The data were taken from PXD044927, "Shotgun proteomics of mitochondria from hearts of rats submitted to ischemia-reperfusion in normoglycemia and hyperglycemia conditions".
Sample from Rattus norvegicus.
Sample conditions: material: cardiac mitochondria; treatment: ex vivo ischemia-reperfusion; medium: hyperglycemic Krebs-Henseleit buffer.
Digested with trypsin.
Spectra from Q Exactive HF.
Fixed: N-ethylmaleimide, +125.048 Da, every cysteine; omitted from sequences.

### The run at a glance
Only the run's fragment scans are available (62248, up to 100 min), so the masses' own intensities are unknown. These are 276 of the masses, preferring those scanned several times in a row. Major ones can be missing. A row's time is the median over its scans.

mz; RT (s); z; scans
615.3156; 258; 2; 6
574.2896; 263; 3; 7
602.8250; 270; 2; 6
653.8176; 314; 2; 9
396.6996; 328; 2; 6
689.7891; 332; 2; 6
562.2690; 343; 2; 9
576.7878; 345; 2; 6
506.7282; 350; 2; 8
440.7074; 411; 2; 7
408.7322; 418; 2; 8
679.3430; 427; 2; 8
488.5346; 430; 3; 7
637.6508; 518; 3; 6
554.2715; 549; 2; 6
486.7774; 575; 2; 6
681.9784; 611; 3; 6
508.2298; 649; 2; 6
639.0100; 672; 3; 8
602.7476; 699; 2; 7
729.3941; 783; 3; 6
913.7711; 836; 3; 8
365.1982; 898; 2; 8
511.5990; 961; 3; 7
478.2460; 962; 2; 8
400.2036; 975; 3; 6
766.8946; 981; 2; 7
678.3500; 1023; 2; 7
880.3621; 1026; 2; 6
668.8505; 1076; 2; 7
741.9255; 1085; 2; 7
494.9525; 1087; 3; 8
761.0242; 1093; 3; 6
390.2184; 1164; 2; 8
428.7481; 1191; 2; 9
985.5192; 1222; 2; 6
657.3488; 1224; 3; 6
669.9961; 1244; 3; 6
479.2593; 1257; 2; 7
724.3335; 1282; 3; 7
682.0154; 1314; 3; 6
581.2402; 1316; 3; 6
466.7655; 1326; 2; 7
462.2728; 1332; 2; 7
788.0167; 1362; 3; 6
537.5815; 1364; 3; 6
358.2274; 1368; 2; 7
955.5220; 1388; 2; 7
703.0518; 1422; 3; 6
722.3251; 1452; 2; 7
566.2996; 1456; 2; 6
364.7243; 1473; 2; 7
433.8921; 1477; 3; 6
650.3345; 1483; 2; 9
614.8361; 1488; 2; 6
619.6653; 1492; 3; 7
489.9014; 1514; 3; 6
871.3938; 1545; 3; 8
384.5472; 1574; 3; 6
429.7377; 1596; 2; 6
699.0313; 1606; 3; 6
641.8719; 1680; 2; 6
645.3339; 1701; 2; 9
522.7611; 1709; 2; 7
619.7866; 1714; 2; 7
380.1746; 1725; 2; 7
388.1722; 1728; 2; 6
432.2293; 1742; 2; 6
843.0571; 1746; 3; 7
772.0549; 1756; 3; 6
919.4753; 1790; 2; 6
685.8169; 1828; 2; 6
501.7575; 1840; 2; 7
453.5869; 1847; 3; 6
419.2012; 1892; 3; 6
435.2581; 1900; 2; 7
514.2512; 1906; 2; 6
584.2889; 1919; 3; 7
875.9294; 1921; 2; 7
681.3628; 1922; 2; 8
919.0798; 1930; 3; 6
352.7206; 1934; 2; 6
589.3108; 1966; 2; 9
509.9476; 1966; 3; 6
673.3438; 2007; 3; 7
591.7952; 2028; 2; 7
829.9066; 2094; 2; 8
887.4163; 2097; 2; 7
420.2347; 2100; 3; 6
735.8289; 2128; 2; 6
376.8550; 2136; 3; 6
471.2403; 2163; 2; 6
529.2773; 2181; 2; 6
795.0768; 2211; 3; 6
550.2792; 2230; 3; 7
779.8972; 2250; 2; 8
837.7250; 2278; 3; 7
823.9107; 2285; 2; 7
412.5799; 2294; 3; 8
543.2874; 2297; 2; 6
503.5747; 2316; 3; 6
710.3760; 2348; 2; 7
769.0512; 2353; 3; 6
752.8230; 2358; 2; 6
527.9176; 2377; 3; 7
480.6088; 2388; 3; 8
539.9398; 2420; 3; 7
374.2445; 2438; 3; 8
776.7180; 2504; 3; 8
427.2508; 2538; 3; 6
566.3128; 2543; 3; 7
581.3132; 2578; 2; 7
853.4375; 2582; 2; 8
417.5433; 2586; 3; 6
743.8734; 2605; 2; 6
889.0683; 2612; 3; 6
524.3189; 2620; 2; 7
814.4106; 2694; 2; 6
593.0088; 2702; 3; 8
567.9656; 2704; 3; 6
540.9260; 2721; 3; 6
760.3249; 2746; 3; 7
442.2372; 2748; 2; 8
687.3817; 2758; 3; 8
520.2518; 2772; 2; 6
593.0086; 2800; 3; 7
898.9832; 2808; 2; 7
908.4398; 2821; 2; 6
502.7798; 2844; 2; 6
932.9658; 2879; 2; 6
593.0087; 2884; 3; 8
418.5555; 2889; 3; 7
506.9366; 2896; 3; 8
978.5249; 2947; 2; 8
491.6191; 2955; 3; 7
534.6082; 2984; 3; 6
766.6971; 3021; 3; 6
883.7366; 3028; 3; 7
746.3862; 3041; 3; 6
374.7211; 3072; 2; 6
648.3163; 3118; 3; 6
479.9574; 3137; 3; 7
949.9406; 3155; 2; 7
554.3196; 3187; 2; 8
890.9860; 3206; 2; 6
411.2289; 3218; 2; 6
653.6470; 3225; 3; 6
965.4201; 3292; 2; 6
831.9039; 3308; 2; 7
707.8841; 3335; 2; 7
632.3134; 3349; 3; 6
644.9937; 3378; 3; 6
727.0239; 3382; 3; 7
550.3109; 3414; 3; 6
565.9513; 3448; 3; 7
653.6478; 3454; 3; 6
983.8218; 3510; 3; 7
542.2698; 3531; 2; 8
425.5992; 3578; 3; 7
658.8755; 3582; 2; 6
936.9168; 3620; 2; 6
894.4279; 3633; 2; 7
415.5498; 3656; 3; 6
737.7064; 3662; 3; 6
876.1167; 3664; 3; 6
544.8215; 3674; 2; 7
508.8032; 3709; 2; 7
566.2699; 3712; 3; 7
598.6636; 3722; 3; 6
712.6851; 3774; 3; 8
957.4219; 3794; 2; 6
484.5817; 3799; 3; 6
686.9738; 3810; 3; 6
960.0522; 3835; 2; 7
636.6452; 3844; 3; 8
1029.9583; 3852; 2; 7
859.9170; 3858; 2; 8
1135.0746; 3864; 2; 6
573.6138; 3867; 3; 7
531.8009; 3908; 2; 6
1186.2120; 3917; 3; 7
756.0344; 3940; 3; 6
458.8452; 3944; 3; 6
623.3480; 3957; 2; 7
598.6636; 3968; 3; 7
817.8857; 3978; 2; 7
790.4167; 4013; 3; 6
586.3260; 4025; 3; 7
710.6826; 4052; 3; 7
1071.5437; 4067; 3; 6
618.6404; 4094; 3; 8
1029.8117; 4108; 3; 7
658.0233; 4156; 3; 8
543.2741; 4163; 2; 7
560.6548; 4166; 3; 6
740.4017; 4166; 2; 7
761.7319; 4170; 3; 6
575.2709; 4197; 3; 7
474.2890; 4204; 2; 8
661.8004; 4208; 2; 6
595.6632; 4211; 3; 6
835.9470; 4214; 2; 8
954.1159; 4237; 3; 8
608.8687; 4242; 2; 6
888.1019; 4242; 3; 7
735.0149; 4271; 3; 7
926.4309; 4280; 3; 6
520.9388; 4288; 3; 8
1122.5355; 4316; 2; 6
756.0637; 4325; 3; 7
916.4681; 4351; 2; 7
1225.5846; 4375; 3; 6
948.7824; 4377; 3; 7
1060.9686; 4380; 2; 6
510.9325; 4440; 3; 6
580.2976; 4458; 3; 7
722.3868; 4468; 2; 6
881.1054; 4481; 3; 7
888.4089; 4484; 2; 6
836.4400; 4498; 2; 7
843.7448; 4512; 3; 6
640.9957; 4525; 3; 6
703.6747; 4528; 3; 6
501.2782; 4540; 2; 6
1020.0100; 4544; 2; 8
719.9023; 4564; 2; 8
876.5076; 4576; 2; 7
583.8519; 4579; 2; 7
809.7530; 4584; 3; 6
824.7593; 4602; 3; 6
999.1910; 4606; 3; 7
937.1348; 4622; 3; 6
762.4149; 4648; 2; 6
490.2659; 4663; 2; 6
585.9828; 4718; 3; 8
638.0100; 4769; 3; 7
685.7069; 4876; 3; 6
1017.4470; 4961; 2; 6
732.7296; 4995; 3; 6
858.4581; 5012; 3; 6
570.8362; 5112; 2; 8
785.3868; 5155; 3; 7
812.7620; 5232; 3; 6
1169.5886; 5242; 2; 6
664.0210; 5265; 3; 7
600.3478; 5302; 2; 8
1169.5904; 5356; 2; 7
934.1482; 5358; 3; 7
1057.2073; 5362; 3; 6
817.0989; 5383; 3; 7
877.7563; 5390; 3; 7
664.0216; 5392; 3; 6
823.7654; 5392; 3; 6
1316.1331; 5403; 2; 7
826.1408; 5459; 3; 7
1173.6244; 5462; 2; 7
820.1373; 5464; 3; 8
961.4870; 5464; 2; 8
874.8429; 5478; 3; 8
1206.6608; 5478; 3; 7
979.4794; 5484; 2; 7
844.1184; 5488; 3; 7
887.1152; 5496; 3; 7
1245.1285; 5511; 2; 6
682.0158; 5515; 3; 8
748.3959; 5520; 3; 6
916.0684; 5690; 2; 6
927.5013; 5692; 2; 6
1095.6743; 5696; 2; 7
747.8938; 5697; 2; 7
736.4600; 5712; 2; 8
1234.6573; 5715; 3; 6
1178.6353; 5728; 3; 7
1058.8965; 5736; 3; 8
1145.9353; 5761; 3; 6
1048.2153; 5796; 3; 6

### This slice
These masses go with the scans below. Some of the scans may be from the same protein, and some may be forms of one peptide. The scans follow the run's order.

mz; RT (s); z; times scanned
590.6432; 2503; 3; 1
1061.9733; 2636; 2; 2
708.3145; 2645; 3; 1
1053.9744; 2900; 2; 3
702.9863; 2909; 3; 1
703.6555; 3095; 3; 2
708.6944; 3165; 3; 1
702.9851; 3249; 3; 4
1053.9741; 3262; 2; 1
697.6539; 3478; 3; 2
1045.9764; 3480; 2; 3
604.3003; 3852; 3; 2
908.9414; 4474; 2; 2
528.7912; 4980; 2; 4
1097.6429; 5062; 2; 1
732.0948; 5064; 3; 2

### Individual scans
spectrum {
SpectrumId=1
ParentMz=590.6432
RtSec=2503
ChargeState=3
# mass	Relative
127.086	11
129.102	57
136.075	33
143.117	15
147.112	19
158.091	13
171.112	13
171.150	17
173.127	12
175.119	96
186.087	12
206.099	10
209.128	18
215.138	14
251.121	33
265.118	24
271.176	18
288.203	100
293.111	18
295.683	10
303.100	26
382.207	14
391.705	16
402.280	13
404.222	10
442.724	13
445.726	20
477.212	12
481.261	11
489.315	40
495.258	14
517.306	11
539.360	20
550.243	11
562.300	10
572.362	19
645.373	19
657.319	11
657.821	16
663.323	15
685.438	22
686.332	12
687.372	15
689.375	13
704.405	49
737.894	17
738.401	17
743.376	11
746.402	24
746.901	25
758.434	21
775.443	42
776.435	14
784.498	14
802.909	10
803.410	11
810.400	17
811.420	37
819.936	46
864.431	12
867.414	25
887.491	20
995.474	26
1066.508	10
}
Peak assignments:
ion	m/z
y1-NH3	158.091
y1	175.119
internal GQ	186.087
a2	251.121
y5^2	295.683
y3	402.280
y4	489.315
b4	550.243
b5	663.323
y6-NH3	687.372
y6	704.405
y13-NH3^2	737.894
y13-NH3^2 13C	738.401
y13^2	746.402
y13^2 13C	746.901
y7	775.443
b6	810.400
y14-NH3^2	811.420
y14^2	819.936
b7	867.414
b8	995.474
b9	1066.508
Potential peptides:
1) MFDRIFGQANTSVKR - 0.99

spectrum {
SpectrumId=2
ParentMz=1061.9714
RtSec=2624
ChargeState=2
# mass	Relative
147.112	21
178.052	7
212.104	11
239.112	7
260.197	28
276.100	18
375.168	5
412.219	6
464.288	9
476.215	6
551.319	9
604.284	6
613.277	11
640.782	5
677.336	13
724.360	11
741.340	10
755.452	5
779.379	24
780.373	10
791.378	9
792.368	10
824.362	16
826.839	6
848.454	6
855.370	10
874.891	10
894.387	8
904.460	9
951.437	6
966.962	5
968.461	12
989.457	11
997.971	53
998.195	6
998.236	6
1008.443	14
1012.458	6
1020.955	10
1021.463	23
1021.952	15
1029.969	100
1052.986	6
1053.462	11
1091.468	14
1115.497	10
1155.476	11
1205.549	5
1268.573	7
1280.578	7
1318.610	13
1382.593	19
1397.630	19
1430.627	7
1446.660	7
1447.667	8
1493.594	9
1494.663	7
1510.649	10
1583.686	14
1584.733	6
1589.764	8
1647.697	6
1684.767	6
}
Peak assignments:
ion	m/z
y1	147.112
b3-CH4SO	212.104
y2	260.197
b3	276.100
b4	375.168
b5-CH4SO	412.219
y4	464.288
b5	476.215
y5	551.319
b6	613.277
b7-CH4SO	677.336
b7	741.340
y6	779.379
b8-CH4SO	791.378
y13-CH4SO^2	792.368
y13^2	824.362
b8	855.370
y14^2	874.891
y7	894.387
b9-CH4SO	904.460
b9-NH3	951.437
b9	968.461
y8	1008.443
prec-CH4SO^2	1029.969
prec-NH3^2	1053.462
b10	1115.497
y9	1155.476
y10	1268.573
y11-CH4SO	1318.610
y11	1382.593
y12-CH4SO	1446.660
y12-CH4SO 13C	1447.667
y12	1510.649
y13	1647.697
y14-CH4SO	1684.767
Potential peptides:
1) GAM[Oxidation]VTHQNIM[Oxidation]NDCSGFIK - 0.99

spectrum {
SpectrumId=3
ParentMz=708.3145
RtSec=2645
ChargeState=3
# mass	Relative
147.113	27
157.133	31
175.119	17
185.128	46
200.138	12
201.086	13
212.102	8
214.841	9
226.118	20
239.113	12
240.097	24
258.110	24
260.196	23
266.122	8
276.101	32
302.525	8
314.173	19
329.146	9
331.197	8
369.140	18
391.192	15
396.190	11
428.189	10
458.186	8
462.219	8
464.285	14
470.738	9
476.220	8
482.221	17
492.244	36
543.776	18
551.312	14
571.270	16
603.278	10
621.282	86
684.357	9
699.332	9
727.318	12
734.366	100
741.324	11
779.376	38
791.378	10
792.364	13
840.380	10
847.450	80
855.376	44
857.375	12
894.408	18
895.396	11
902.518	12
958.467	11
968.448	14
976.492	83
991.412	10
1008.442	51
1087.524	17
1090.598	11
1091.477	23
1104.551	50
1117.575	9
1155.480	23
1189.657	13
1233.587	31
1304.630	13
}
Same neutral mass as scan 2, in a different charge state and at about the same time. Shared peaks include scan 2's b9, y1, y2, y4, y5, y6, y8 and y9.
Peak assignments:
ion	m/z
y1	147.113
b3-CH4SO	212.102
y2	260.196
b3	276.101
b8^2	428.189
y4	464.285
b5	476.220
y5	551.312
b7	741.324
y6	779.376
b8-CH4SO	791.378
b8	855.376
y7	894.408
b9	968.448
y8-NH3	991.412
y8	1008.442
y9-CH4SO	1091.477
y9	1155.480
Potential peptides:
1) GAM[Oxidation]VTHQNIM[Oxidation]NDCSGFIK - 0.99

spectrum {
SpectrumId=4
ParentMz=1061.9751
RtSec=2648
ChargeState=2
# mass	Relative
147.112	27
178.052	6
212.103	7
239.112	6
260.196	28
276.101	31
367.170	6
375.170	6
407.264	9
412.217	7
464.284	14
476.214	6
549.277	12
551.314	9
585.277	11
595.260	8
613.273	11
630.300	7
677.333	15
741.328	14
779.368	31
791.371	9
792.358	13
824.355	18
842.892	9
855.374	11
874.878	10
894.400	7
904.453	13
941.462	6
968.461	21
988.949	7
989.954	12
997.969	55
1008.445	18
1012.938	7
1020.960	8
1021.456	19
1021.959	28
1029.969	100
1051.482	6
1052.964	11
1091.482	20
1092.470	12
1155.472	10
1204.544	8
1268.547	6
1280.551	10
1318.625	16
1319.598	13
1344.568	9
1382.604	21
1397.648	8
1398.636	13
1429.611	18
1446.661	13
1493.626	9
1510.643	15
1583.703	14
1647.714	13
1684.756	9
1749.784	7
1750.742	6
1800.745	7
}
Same precursor as scan 2 and at about the same time. Recurring here: that scan's y8, y9, y10, y11, y12, y13, y13^2 and y14^2.
Peak assignments:
ion	m/z
y1	147.112
b3-CH4SO	212.103
internal TH	239.112
y2	260.196
b3	276.101
internal THQ	367.170
b4	375.170
y3	407.264
b5-CH4SO	412.217
y4	464.284
b5	476.214
b6-CH4SO	549.277
y5	551.314
a6	585.277
b6-H2O	595.260
b6	613.273
b7-CH4SO	677.333
b7	741.328
y6	779.368
b8-CH4SO	791.371
y13-CH4SO^2	792.358
y13^2	824.355
y14-CH4SO^2	842.892
b8	855.374
y14^2	874.878
y7	894.400
b9	968.461
y16-H2O^2	988.949
y8	1008.445
prec-CH4SO^2	1029.969
prec-H2O^2	1052.964
y9-CH4SO	1091.482
y9	1155.472
y10	1268.547
b12	1344.568
y11	1382.604
y12-CH4SO	1446.661
y12-NH3	1493.626
y12	1510.643
y13	1647.714
Potential peptides:
1) GAM[Oxidation]VTHQNIM[Oxidation]NDCSGFIK - 0.99

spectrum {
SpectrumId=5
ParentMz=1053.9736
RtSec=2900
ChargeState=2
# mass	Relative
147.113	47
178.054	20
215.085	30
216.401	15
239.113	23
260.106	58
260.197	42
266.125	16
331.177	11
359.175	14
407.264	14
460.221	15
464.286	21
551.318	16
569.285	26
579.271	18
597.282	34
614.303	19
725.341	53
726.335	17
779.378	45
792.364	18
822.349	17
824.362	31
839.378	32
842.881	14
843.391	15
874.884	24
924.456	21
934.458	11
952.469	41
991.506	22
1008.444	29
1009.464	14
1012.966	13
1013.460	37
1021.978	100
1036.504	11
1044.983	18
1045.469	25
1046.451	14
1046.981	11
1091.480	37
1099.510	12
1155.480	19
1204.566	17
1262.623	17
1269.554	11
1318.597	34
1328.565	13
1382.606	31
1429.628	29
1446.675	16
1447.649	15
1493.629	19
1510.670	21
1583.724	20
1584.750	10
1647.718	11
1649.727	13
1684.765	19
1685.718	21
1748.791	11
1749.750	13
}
Compared with scan 3, this peptide measures about 15.99 Da lighter. Recurring here: that scan's y1, y2, y4, y5, y6, y8 and y9. Moved by the same mass: that scan's b3 to 260.106, b5 to 460.221, b7 to 725.341, b8 to 839.378, b9 to 952.469.
Peak assignments:
ion	m/z
y1	147.113
internal TH	239.113
b3	260.106
y2	260.197
internal HQ	266.125
a4	331.177
b4	359.175
y3	407.264
b5	460.221
y4	464.286
y5	551.318
a6	569.285
b6-H2O	579.271
b6	597.282
b7	725.341
y6	779.378
y13-CH4SO^2	792.364
b14^2	822.349
y13^2	824.362
b8	839.378
y14^2	874.884
b9-H2O	934.458
b9	952.469
y8	1008.444
prec-CH4SO^2	1021.978
prec-H2O^2	1044.983
prec-NH3^2	1045.469
y9-CH4SO	1091.480
b10	1099.510
y9	1155.480
y10-CH4SO	1204.566
b12	1328.565
y11	1382.606
y12-CH4SO	1446.675
y12-NH3	1493.629
y12	1510.670
y13-CH4SO	1583.724
y13	1647.718
y14-CH4SO	1684.765
y14	1748.791
Potential peptides:
1) GAMVTHQNIM[Oxidation]NDCSGFIK - 0.99

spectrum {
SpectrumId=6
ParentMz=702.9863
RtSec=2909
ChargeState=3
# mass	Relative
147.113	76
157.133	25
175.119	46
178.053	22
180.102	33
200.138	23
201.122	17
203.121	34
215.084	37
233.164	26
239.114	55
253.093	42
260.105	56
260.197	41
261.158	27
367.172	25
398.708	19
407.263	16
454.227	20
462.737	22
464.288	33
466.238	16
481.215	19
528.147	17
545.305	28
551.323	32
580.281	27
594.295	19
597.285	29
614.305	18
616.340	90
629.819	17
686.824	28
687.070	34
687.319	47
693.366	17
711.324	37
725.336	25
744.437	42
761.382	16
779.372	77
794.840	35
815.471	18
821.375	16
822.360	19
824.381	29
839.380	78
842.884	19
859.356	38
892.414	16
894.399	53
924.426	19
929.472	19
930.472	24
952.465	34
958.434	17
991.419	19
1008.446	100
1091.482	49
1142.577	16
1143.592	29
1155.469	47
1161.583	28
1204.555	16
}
Same neutral mass as scan 5, in a different charge state and at about the same time. Recurring here: scan 5's y2, y3, y4, y5, y6, y8, y9 and y13^2.
Peak assignments:
ion	m/z
y1	147.113
b3	260.105
y2	260.197
internal THQ	367.172
y3	407.263
y4	464.288
internal VTHQ	466.238
internal THQN	481.215
y5	551.323
b6	597.285
b7	725.336
y6	779.372
b8-H2O	821.375
b8-NH3	822.360
y13^2	824.381
b8	839.380
y7	894.399
y15^2	924.426
b9	952.465
y8-NH3	991.419
y8	1008.446
y9-CH4SO	1091.482
y9	1155.469
Potential peptides:
1) GAMVTHQNIM[Oxidation]NDCSGFIK - 0.99

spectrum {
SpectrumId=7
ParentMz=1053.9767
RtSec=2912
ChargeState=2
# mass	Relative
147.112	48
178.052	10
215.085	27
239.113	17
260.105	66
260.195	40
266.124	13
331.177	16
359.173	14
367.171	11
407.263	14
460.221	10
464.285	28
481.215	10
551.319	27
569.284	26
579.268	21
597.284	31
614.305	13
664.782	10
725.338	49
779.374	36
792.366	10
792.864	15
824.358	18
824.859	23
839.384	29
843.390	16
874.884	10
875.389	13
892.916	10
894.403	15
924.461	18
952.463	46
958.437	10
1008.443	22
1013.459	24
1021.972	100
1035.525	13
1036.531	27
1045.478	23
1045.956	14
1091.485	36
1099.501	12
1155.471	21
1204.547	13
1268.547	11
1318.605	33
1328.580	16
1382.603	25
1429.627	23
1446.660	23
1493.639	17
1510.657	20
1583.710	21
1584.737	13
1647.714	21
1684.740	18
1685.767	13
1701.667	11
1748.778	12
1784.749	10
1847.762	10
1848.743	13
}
The same neutral mass as scan 6, at another charge and at about the same time. The peaks in common include that scan's y2, y3, y4, y5, y6, y7, y8 and y9.
Peak assignments:
ion	m/z
y1	147.112
internal TH	239.113
b3	260.105
y2	260.195
internal HQ	266.124
a4	331.177
b4	359.173
internal THQ	367.171
y3	407.263
b5	460.221
y4	464.285
internal THQN	481.215
y5	551.319
a6	569.284
b6-H2O	579.268
b6	597.284
b12^2	664.782
b7	725.338
y6	779.374
y13-CH4SO^2	792.366
y13-CH4SO^2 13C	792.864
y13^2	824.358
y13^2 13C	824.859
b8	839.384
y14^2	874.884
y14^2 13C	875.389
y7	894.403
b9	952.463
y8	1008.443
prec-CH4SO^2	1021.972
prec-NH3^2	1045.478
y9-CH4SO	1091.485
b10	1099.501
y9	1155.471
y10	1268.547
y11-CH4SO	1318.605
b12	1328.580
y11	1382.603
y12-CH4SO	1446.660
y12-NH3	1493.639
y12	1510.657
y13	1647.714
y14	1748.778
b16	1847.762
Potential peptides:
1) GAMVTHQNIM[Oxidation]NDCSGFIK - 0.99

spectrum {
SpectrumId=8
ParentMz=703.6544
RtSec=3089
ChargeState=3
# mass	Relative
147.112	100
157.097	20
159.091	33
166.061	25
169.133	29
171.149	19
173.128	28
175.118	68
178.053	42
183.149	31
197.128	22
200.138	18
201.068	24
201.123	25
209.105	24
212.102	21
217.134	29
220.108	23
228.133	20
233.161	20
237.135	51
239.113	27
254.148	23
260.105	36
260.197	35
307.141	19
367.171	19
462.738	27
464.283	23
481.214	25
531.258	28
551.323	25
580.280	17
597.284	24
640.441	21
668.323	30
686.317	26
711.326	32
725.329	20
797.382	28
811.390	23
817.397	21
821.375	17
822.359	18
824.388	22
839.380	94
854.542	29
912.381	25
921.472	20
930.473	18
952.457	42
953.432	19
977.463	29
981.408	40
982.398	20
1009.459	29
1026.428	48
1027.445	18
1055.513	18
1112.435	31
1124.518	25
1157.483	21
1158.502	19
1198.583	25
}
Peak assignments:
ion	m/z
y1	147.112
b3	260.105
y2	260.197
internal THQ	367.171
y4	464.283
internal THQN	481.214
y5	551.323
b6	597.284
b7	725.329
a8	811.390
b8-H2O	821.375
b8-NH3	822.359
b8	839.380
b9	952.457
Potential peptides:
1) GAMVTHQNIM[Oxidation]NDCSGFIK as its M+2 isotope - 0.98

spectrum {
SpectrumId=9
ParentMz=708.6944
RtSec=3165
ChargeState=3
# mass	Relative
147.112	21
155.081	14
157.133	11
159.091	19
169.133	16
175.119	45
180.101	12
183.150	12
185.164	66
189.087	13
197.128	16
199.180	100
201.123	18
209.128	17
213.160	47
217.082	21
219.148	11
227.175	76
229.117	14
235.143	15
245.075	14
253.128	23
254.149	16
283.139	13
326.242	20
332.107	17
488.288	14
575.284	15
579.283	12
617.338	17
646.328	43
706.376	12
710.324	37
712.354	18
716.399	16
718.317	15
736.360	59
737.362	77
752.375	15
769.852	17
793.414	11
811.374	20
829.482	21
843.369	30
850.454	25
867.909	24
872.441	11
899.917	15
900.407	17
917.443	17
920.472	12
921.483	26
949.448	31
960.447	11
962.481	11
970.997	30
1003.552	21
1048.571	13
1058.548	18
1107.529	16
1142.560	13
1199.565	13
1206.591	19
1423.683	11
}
Peak assignments:
ion	m/z
y1	147.112
a2	199.180
b2	227.175
b3	326.242
y4	488.288
y5	617.338
y12^2	712.354
y6	716.399
y13^2	769.852
y14-CH4SO^2	811.374
y7	829.482
y14^2	843.369
y15-CH4SO^2	867.909
y15^2	899.917
y16-CH4SO^2	917.443
y16^2	949.448
y9	1058.548
y12	1423.683
Potential peptides:
1) IIVIM[Oxidation]DSYDNDLVERGQK - 0.99

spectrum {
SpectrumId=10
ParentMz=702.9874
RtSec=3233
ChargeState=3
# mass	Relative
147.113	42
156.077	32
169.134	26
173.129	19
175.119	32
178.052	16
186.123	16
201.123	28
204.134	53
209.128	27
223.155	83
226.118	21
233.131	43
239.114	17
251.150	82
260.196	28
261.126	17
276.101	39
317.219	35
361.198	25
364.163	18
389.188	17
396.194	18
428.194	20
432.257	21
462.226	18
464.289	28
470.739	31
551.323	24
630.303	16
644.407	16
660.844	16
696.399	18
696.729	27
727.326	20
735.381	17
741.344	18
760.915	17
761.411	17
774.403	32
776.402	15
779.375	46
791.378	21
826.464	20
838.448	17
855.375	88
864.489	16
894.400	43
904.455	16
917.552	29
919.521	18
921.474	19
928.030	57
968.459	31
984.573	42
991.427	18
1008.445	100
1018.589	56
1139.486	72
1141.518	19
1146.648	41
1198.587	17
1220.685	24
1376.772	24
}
The same neutral mass as scan 7, at another charge, but 5 min later. A modification may sit on another residue here, which would move the fragments between the two sites. Recurring here: scan 7's y1, y2, y4, y5, y6, y7 and y8.
Peak assignments:
ion	m/z
y1	147.113
y3^2	204.134
y2	260.196
b3	276.101
b8^2	428.194
y4	464.289
y5	551.323
b7	741.344
y6	779.375
b8-CH4SO	791.378
b8	855.375
y7	894.400
b9	968.459
y8-NH3	991.427
y8	1008.445
y9	1139.486
Potential peptides:
1) GAM[Oxidation]VTHQNIMNDCSGFIK - 0.99

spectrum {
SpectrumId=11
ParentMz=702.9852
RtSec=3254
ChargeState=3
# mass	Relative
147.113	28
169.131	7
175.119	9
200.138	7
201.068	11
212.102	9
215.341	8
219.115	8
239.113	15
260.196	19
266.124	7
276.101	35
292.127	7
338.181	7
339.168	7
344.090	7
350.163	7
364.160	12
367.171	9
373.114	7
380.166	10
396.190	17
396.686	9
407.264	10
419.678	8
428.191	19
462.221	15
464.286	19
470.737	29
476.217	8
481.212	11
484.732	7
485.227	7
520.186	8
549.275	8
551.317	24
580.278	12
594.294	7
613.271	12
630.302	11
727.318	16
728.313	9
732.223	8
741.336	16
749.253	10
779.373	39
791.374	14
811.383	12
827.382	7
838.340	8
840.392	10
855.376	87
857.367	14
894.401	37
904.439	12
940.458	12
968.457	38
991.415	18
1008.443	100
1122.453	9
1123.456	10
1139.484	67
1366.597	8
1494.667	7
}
The same neutral mass as scan 5, at another charge, but 6 min later. A modification may sit on another residue here, which would move the fragments between the two sites. Recurring here: scan 5's y1, y2, y3, y4, y5, y6 and y8.
Peak assignments:
ion	m/z
y1	147.113
b3-CH4SO	212.102
internal TH	239.113
y2	260.196
internal HQ	266.124
b3	276.101
internal SGF	292.127
internal VTH	338.181
internal DC	344.090
internal THQ	367.171
internal CSG	373.114
internal HQN	380.166
y3	407.264
b8-NH3^2	419.678
b8^2	428.191
y4	464.286
b5	476.217
internal THQN	481.212
b9^2	484.732
internal CSGF	520.186
b6-CH4SO	549.275
y5	551.317
b6	613.271
b7	741.336
y6	779.373
b8-CH4SO	791.374
a8	827.382
b8	855.376
y7	894.401
a9	940.458
b9	968.457
y8-NH3	991.415
y8	1008.443
y9-NH3	1122.453
y9-NH3 13C	1123.456
y9	1139.484
y11	1366.597
y12	1494.667
Potential peptides:
1) GAM[Oxidation]VTHQNIMNDCSGFIK - 0.99

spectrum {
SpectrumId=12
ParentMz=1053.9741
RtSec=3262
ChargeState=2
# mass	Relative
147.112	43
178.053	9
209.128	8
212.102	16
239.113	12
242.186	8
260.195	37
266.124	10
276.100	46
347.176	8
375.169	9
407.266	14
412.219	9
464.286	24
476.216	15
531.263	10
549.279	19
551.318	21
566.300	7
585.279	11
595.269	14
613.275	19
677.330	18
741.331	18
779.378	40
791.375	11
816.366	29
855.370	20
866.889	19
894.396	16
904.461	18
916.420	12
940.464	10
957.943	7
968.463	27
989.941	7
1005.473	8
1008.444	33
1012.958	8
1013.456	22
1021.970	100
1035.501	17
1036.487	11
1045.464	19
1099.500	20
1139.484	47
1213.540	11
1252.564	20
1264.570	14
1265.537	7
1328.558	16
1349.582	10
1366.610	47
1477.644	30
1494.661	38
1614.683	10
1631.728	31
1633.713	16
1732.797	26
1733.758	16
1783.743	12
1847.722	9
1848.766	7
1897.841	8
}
Same neutral mass as scan 11, in a different charge state and at about the same time. Shared peaks include that scan's y4, y5, y6, y7, y8, y9, y11 and y12.
Peak assignments:
ion	m/z
y1	147.112
b3-CH4SO	212.102
internal TH	239.113
y2-H2O	242.186
y2	260.195
internal HQ	266.124
b3	276.100
a4	347.176
b4	375.169
y3	407.266
b5-CH4SO	412.219
y4	464.286
b5	476.216
b6-CH4SO	549.279
y5	551.318
a6	585.279
b6-H2O	595.269
b6	613.275
b7-CH4SO	677.330
b7	741.331
y6	779.378
b8-CH4SO	791.375
y13^2	816.366
b8	855.370
y14^2	866.889
y7	894.396
b9-CH4SO	904.461
y15^2	916.420
a9	940.464
y16-CH4SO^2	957.943
b9	968.463
y16^2	989.941
y8	1008.444
prec-CH4SO^2	1021.970
b10-CH4SO	1035.501
prec-NH3^2	1045.464
b10	1099.500
y9	1139.484
b11	1213.540
y10	1252.564
b12-CH4SO	1264.570
b12	1328.558
y11-NH3	1349.582
y11	1366.610
y12-NH3	1477.644
y12	1494.661
y13	1631.728
b16-CH4SO	1783.743
Potential peptides:
1) GAM[Oxidation]VTHQNIMNDCSGFIK - 0.99

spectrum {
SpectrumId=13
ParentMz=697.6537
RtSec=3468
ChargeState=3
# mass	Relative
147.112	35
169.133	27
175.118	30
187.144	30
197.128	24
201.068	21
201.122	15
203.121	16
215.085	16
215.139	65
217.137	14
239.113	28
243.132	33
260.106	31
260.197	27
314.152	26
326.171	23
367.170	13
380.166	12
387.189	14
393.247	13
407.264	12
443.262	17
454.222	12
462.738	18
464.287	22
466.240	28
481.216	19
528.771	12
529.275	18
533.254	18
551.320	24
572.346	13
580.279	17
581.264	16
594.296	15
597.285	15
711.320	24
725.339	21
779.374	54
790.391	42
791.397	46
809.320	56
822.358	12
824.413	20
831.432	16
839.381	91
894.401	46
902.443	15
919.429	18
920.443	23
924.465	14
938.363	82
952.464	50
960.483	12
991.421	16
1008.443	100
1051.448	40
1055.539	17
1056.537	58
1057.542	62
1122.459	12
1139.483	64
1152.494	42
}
Compared with scan 5, the neutral mass is about 15.99 Da lighter. Recurring here: that scan's b9, y1, y2, y3, y4, y5, y6 and y8. Moved by the same mass: scan 5's y9 to 1139.483.
Peak assignments:
ion	m/z
y1	147.112
b3	260.106
y2	260.197
internal THQ	367.170
internal HQN	380.166
y3	407.264
y4	464.287
internal THQN	481.216
b10-H2O^2	533.254
y5	551.320
b6	597.285
b7	725.339
y6	779.374
b8-NH3	822.358
b8	839.381
y7	894.401
a9	924.465
b9	952.464
y8-NH3	991.421
y8	1008.443
y9-NH3	1122.459
y9	1139.483
Potential peptides:
1) GAMVTHQNIMNDCSGFIK - 0.99
Likely interfering peptide: ELTLECDYQR/2 at m/z 697.82, with y1 175.118, b2 243.132, y3 466.240, y4 581.264, y5 809.320, y6 938.363, y7 1051.448, y8 1152.494

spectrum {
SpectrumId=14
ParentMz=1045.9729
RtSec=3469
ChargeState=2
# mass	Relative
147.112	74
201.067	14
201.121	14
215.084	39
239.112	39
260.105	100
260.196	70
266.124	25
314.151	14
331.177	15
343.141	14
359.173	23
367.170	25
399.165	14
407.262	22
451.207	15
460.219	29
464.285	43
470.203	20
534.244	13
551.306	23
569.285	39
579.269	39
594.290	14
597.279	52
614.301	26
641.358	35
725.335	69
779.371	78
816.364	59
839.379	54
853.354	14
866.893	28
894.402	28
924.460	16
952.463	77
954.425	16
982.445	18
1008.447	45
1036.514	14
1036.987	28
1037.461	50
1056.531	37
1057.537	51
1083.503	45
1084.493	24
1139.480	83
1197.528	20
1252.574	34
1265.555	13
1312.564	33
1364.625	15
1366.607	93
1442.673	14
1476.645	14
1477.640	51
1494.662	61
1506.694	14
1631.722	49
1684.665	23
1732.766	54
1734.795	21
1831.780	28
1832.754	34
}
The same neutral mass as scan 13, at another charge and at about the same time. Recurring here: that scan's y1, y2, y3, y4, y6, y7, y8 and y9.
Peak assignments:
ion	m/z
y1	147.112
internal VT	201.121
internal TH	239.112
b3	260.105
y2	260.196
internal HQ	266.124
a4	331.177
b4	359.173
internal THQ	367.170
y3	407.262
b5	460.219
y4	464.285
a6	569.285
b6-H2O	579.269
b6	597.279
b7	725.335
y6	779.371
y13^2	816.364
b8	839.379
y14^2	866.893
y7	894.402
b9	952.463
y8	1008.447
prec-NH3^2	1037.461
b10	1083.503
y9	1139.480
y10	1252.574
b12	1312.564
y11	1366.607
y12-H2O	1476.645
y12-NH3	1477.640
y12	1494.662
y13	1631.722
b15	1684.665
y14	1732.766
Potential peptides:
1) GAMVTHQNIMNDCSGFIK - 0.99

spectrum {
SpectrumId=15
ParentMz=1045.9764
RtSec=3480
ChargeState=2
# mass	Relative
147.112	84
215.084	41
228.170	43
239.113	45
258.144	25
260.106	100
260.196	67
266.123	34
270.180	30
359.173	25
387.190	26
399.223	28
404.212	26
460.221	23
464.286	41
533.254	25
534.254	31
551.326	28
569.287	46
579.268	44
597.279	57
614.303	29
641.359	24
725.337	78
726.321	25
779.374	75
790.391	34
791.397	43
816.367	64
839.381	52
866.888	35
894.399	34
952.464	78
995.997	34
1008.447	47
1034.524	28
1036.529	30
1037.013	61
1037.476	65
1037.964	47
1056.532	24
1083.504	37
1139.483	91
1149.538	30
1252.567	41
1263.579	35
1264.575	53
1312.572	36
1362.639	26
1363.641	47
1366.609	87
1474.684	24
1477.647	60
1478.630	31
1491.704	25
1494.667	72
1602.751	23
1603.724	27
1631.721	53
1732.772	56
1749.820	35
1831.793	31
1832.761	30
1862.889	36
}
The same neutral mass as scan 13, at another charge and at about the same time. Shared peaks include that scan's b9, y1, y2, y4, y6, y7, y8 and y9.
Peak assignments:
ion	m/z
y1	147.112
internal TH	239.113
b3	260.106
y2	260.196
internal HQ	266.123
b4	359.173
b5	460.221
y4	464.286
b10-H2O^2	533.254
a6	569.287
b6-H2O	579.268
b6	597.279
b7	725.337
y6	779.374
y13^2	816.367
b8	839.381
y14^2	866.888
y7	894.399
b9	952.464
y8	1008.447
b10	1083.504
y9	1139.483
y10	1252.567
b12	1312.572
y11	1366.609
y12-NH3	1477.647
y12	1494.667
y13	1631.721
y14	1732.772
Potential peptides:
1) GAMVTHQNIMNDCSGFIK - 0.99

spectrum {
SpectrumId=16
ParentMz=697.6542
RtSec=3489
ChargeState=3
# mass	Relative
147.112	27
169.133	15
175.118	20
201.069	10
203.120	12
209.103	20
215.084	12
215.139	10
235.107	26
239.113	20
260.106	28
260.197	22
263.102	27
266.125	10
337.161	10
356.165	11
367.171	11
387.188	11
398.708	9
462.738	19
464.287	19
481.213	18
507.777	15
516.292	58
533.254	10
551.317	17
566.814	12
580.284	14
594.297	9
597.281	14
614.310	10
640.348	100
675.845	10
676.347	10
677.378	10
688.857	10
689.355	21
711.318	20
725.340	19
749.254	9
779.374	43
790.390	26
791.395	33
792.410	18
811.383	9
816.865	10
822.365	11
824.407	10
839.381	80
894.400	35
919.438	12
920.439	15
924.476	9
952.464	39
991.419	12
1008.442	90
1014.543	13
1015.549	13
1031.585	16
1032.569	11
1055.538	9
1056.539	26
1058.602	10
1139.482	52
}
Same precursor as scan 13 and at about the same time. Recurring here: scan 13's y1, y2, y4, y5, y6, y7, y8 and y9.
Peak assignments:
ion	m/z
y1	147.112
b3	260.106
y2	260.197
internal THQ	367.171
y4	464.287
internal THQN	481.213
b10-H2O^2	533.254
y5	551.317
b6	597.281
b7	725.340
y6	779.374
a8	811.383
b8	839.381
y7	894.400
a9	924.476
b9	952.464
y8-NH3	991.419
y8	1008.442
y9	1139.482
Potential peptides:
1) GAMVTHQNIMNDCSGFIK - 0.99

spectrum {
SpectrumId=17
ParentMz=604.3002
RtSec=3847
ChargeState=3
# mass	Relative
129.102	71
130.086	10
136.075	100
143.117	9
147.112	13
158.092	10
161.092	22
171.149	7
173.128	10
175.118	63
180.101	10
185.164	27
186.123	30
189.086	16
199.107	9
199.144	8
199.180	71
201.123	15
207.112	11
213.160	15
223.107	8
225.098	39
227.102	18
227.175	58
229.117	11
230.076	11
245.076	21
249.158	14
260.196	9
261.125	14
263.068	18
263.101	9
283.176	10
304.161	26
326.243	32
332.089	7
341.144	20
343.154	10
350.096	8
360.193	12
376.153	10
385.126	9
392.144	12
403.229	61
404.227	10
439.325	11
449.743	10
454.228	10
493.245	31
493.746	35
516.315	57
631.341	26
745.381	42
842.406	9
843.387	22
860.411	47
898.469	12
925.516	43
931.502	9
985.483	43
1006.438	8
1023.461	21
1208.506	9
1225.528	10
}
Against scan 9, this peptide measures about 313.18 Da lighter. Shared peaks include that scan's b2 and b3. Moved by the same mass: that scan's y5 to 304.161 (y2 here), y9 to 745.381 (y6 here).
Peak assignments:
ion	m/z
Imm-Y	136.075
y1-NH3	158.092
y1	175.118
internal IV-CO	185.164
a2	199.180
internal DL-CO	201.123
internal IV	213.160
b2	227.175
internal DL	229.117
internal DN	230.076
internal IM[Oxidation]	261.125
internal M[Oxidation]D	263.068
y2	304.161
b3	326.243
internal VIM[Oxidation]	360.193
internal IM[Oxidation]D	376.153
y3	403.229
b4	439.325
y4	516.315
y5	631.341
y6	745.381
y7-H2O	842.406
y7-NH3	843.387
y7	860.411
y8-NH3	1006.438
y8	1023.461
y10-NH3	1208.506
y10	1225.528
Potential peptides:
1) IIVIM[Oxidation]DSYDNDLVER - 0.99

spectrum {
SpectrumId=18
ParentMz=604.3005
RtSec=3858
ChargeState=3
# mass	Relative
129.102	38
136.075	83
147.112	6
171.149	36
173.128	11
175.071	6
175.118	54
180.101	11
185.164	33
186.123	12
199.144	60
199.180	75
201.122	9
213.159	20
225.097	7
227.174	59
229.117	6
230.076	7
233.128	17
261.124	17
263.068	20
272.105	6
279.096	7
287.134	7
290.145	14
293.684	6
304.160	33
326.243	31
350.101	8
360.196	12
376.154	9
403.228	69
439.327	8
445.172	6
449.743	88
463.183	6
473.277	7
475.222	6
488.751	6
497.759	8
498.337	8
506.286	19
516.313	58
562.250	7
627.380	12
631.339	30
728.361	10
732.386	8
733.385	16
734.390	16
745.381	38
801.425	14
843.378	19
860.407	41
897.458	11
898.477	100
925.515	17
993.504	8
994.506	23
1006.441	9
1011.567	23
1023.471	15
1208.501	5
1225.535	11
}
Same precursor as scan 17 and at about the same time. Recurring here: scan 17's y2, y3, y4, y5, y6, y7, y8 and y10.
Peak assignments:
ion	m/z
Imm-Y	136.075
y1	175.118
internal IV-CO	185.164
a2	199.180
internal DL-CO	201.122
internal IV	213.159
b2	227.174
internal DL	229.117
internal DN	230.076
internal IM[Oxidation]	261.124
internal M[Oxidation]D	263.068
internal YD	279.096
y2-NH3	287.134
y2	304.160
b3	326.243
internal M[Oxidation]DS	350.101
internal VIM[Oxidation]	360.196
internal IM[Oxidation]D	376.154
y3	403.228
b4	439.327
internal IM[Oxidation]DS	463.183
internal IVIM[Oxidation]	473.277
internal VIM[Oxidation]D	475.222
y4	516.313
y5	631.339
y6-NH3	728.361
y6	745.381
y7-NH3	843.378
y7	860.407
y8-NH3	1006.441
y8	1023.471
y10-NH3	1208.501
y10	1225.535
Potential peptides:
1) IIVIM[Oxidation]DSYDNDLVER - 0.99

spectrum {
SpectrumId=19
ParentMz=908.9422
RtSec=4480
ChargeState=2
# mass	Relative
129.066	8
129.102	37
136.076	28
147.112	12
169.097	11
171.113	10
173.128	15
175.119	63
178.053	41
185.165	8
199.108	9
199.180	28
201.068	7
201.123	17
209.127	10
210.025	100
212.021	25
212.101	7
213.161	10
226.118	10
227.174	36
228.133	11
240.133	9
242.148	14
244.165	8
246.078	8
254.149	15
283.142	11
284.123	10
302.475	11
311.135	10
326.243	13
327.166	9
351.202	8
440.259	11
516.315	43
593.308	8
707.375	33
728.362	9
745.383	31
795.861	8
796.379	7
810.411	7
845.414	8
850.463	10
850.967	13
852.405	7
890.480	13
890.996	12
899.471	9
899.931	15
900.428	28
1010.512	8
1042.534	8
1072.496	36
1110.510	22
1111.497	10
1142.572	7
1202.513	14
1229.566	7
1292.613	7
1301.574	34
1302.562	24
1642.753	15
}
Compared with scan 18, this peptide measures about 5.99 Da heavier. The peaks in common include scan 18's b2, b3, y1, y4 and y6.
Peak assignments:
ion	m/z
Imm-Y	136.076
y1	175.119
internal IV-CO	185.165
a2	199.180
internal IV	213.161
b2	227.174
b3	326.243
y4	516.315
b6	707.375
y6-NH3	728.362
y6	745.383
y13^2	795.861
y14^2	852.405
prec-H2O^2	899.931
prec-NH3^2	900.428
b9	1072.496
y9	1110.510
b11	1301.574
b14	1642.753
Potential peptides:
1) IIVIMDSYDNDLVER with a sodium ion in place of a proton (+21.982 Da) (unlocalised) - 0.90

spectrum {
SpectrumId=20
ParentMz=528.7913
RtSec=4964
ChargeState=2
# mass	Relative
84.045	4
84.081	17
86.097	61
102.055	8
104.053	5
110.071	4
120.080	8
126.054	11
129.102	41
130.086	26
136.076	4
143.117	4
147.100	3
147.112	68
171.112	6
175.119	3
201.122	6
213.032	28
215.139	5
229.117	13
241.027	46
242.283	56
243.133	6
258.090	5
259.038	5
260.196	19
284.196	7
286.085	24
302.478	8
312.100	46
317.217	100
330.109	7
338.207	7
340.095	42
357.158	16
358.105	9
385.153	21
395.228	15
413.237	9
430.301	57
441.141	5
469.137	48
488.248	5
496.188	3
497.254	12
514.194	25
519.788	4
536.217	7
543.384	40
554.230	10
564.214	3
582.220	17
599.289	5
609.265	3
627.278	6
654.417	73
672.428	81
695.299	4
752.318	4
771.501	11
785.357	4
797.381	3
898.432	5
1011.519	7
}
Peak assignments:
ion	m/z
Imm-E-H2O	84.045
Imm-K-NH3	84.081
Imm-L/I	86.097
Imm-E	102.055
y1-H2O	129.102
y1-NH3	130.086
internal IG-CO	143.117
y1	147.112
internal IG	171.112
internal VE-CO	201.122
internal EI-CO	215.139
internal VE	229.117
internal EI	243.133
a2	258.090
y2	260.196
internal IIG	284.196
b2	286.085
y3	317.217
a3	357.158
b3	385.153
internal EIIG	413.237
y4	430.301
b4-H2O	496.188
b4	514.194
prec-H2O^2	519.788
y5	543.384
b5-H2O	609.265
b5	627.278
y6-H2O	654.417
y6	672.428
y7	771.501
b7	797.381
Potential peptides:
1) CGVEIIGLK - 0.99

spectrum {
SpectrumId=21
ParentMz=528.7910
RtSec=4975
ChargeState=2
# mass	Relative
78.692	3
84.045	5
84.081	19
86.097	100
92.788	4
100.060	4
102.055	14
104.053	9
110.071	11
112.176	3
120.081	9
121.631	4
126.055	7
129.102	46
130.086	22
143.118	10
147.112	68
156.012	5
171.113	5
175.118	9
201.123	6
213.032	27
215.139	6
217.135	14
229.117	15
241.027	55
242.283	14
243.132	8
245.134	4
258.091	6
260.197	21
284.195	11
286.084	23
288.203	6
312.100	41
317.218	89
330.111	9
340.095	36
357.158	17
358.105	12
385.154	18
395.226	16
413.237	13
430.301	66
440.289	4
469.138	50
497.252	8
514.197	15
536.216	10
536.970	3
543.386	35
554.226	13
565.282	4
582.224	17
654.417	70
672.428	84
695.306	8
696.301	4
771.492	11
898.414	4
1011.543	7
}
Same precursor as scan 20 and at about the same time. Recurring here: scan 20's b4, y1, y2, y3, y4, y5, y6 and y7.
Peak assignments:
ion	m/z
Imm-E-H2O	84.045
Imm-K-NH3	84.081
Imm-L/I	86.097
Imm-E	102.055
y1-H2O	129.102
y1-NH3	130.086
internal IG-CO	143.118
y1	147.112
internal IG	171.113
internal VE-CO	201.123
internal EI-CO	215.139
internal VE	229.117
internal EI	243.132
a2	258.091
y2	260.197
internal IIG	284.195
b2	286.084
y3	317.218
a3	357.158
b3	385.154
internal EIIG	413.237
y4	430.301
b4	514.197
y5	543.386
y6-H2O	654.417
y6	672.428
y7	771.492
Potential peptides:
1) CGVEIIGLK - 0.99

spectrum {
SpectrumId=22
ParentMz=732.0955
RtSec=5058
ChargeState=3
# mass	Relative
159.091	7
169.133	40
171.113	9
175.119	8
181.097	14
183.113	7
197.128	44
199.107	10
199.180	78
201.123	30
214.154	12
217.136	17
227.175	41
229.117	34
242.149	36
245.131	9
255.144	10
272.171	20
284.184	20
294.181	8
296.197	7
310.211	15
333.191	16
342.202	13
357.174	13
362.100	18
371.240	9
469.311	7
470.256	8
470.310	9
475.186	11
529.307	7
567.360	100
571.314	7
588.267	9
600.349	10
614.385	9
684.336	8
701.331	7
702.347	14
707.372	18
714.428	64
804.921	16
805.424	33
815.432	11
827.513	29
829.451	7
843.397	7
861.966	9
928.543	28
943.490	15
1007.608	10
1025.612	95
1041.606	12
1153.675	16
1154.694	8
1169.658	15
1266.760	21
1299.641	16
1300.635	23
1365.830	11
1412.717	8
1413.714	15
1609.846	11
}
Peak assignments:
ion	m/z
internal PV-CO	169.133
internal PT-CO	171.113
y1	175.119
internal PT-H2O	181.097
internal PV	197.128
internal PT	199.107
a2	199.180
internal DL-CO	201.123
internal LQ-CO	214.154
internal LM-CO	217.136
b2	227.175
internal DL	229.117
internal LQ	242.149
internal LM	245.131
y2-NH3	255.144
y2	272.171
y5^2	284.184
internal PVV	296.197
internal MDD	362.100
y3	371.240
internal KVLQ	469.311
y4	470.310
internal LMDD	475.186
y5	567.360
b5	588.267
y6	714.428
y7	827.513
b7	829.451
y9-H2O	1007.608
y9	1025.612
b9	1041.606
y10	1153.675
b10	1169.658
y11	1266.760
y12	1365.830
Potential peptides:
1) LLMDDLKVLQPTIFPVVPR - 0.99

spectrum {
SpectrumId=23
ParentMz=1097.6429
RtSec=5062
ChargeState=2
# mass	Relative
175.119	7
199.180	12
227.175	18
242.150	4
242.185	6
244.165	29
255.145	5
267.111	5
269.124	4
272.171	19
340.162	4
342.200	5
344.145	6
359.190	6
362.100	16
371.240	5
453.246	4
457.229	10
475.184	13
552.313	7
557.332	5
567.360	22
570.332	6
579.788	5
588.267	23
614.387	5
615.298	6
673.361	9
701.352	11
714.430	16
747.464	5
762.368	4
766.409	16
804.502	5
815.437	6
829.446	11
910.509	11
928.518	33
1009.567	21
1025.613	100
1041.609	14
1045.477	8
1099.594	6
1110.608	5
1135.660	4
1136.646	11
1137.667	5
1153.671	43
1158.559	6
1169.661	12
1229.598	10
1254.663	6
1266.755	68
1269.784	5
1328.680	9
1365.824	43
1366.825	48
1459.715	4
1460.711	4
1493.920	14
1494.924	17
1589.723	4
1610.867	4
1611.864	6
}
The same neutral mass as scan 22, in a different charge state and at about the same time. The peaks in common include scan 22's y2, y3, y5, y6, y9, y10, y11 and y12.
Peak assignments:
ion	m/z
y1	175.119
a2	199.180
b2	227.175
internal LQ	242.150
internal LK	242.185
y2-NH3	255.145
y2	272.171
internal DDL	344.145
internal MDD	362.100
y3	371.240
internal LMDD	475.184
y5	567.360
b5	588.267
a6	673.361
b6	701.352
y6	714.430
y13^2	747.464
b7	829.446
b8-H2O	910.509
b8	928.518
y9	1025.613
b9	1041.609
y10-H2O	1135.660
y10-NH3	1136.646
y10	1153.671
b10	1169.661
y11	1266.755
y12	1365.824
y12 13C	1366.825
y13	1493.920
y13 13C	1494.924
Potential peptides:
1) LLMDDLKVLQPTIFPVVPR - 0.90

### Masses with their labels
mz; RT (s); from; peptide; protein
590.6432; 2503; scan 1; MFDRIFGQANTSVKR; Acsl1
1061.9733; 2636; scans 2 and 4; GAM[Oxidation]VTHQNIM[Oxidation]NDCSGFIK; Acsl1
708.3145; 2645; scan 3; GAM[Oxidation]VTHQNIM[Oxidation]NDCSGFIK; Acsl1
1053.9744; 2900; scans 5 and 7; GAMVTHQNIM[Oxidation]NDCSGFIK; Acsl1
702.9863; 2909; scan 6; GAMVTHQNIM[Oxidation]NDCSGFIK; Acsl1
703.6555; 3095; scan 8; GAMVTHQNIM[Oxidation]NDCSGFIK as its M+2 isotope; Acsl1
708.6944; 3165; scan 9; IIVIM[Oxidation]DSYDNDLVERGQK; Acsl1
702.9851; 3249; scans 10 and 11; GAM[Oxidation]VTHQNIMNDCSGFIK; Acsl1
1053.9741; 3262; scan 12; GAM[Oxidation]VTHQNIMNDCSGFIK; Acsl1
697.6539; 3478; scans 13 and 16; GAMVTHQNIMNDCSGFIK; Acsl1
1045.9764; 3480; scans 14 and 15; GAMVTHQNIMNDCSGFIK; Acsl1
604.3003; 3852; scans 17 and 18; IIVIM[Oxidation]DSYDNDLVER; Acsl1
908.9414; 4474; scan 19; IIVIMDSYDNDLVER and a sodium ion in place of a proton (+21.982 Da), position not fixed by the fragments; Acsl1
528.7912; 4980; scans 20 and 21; CGVEIIGLK; Acsl1
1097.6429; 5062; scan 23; LLMDDLKVLQPTIFPVVPR; Acsl1
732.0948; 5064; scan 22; LLMDDLKVLQPTIFPVVPR; Acsl1

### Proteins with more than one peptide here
- Scans 1, 2, 3, 4, 5, 6, 7, 8, 9, 10, 11, 12, 13, 14, 15, 16, 17, 18, 19, 20, 21, 22 and 23: 6 peptides of Long-chain-fatty-acid--CoA ligase 1 (Acsl1, P18163). These scans cover residues 224-250, 286-303, 351-369 and 374-388 of its 699 residues.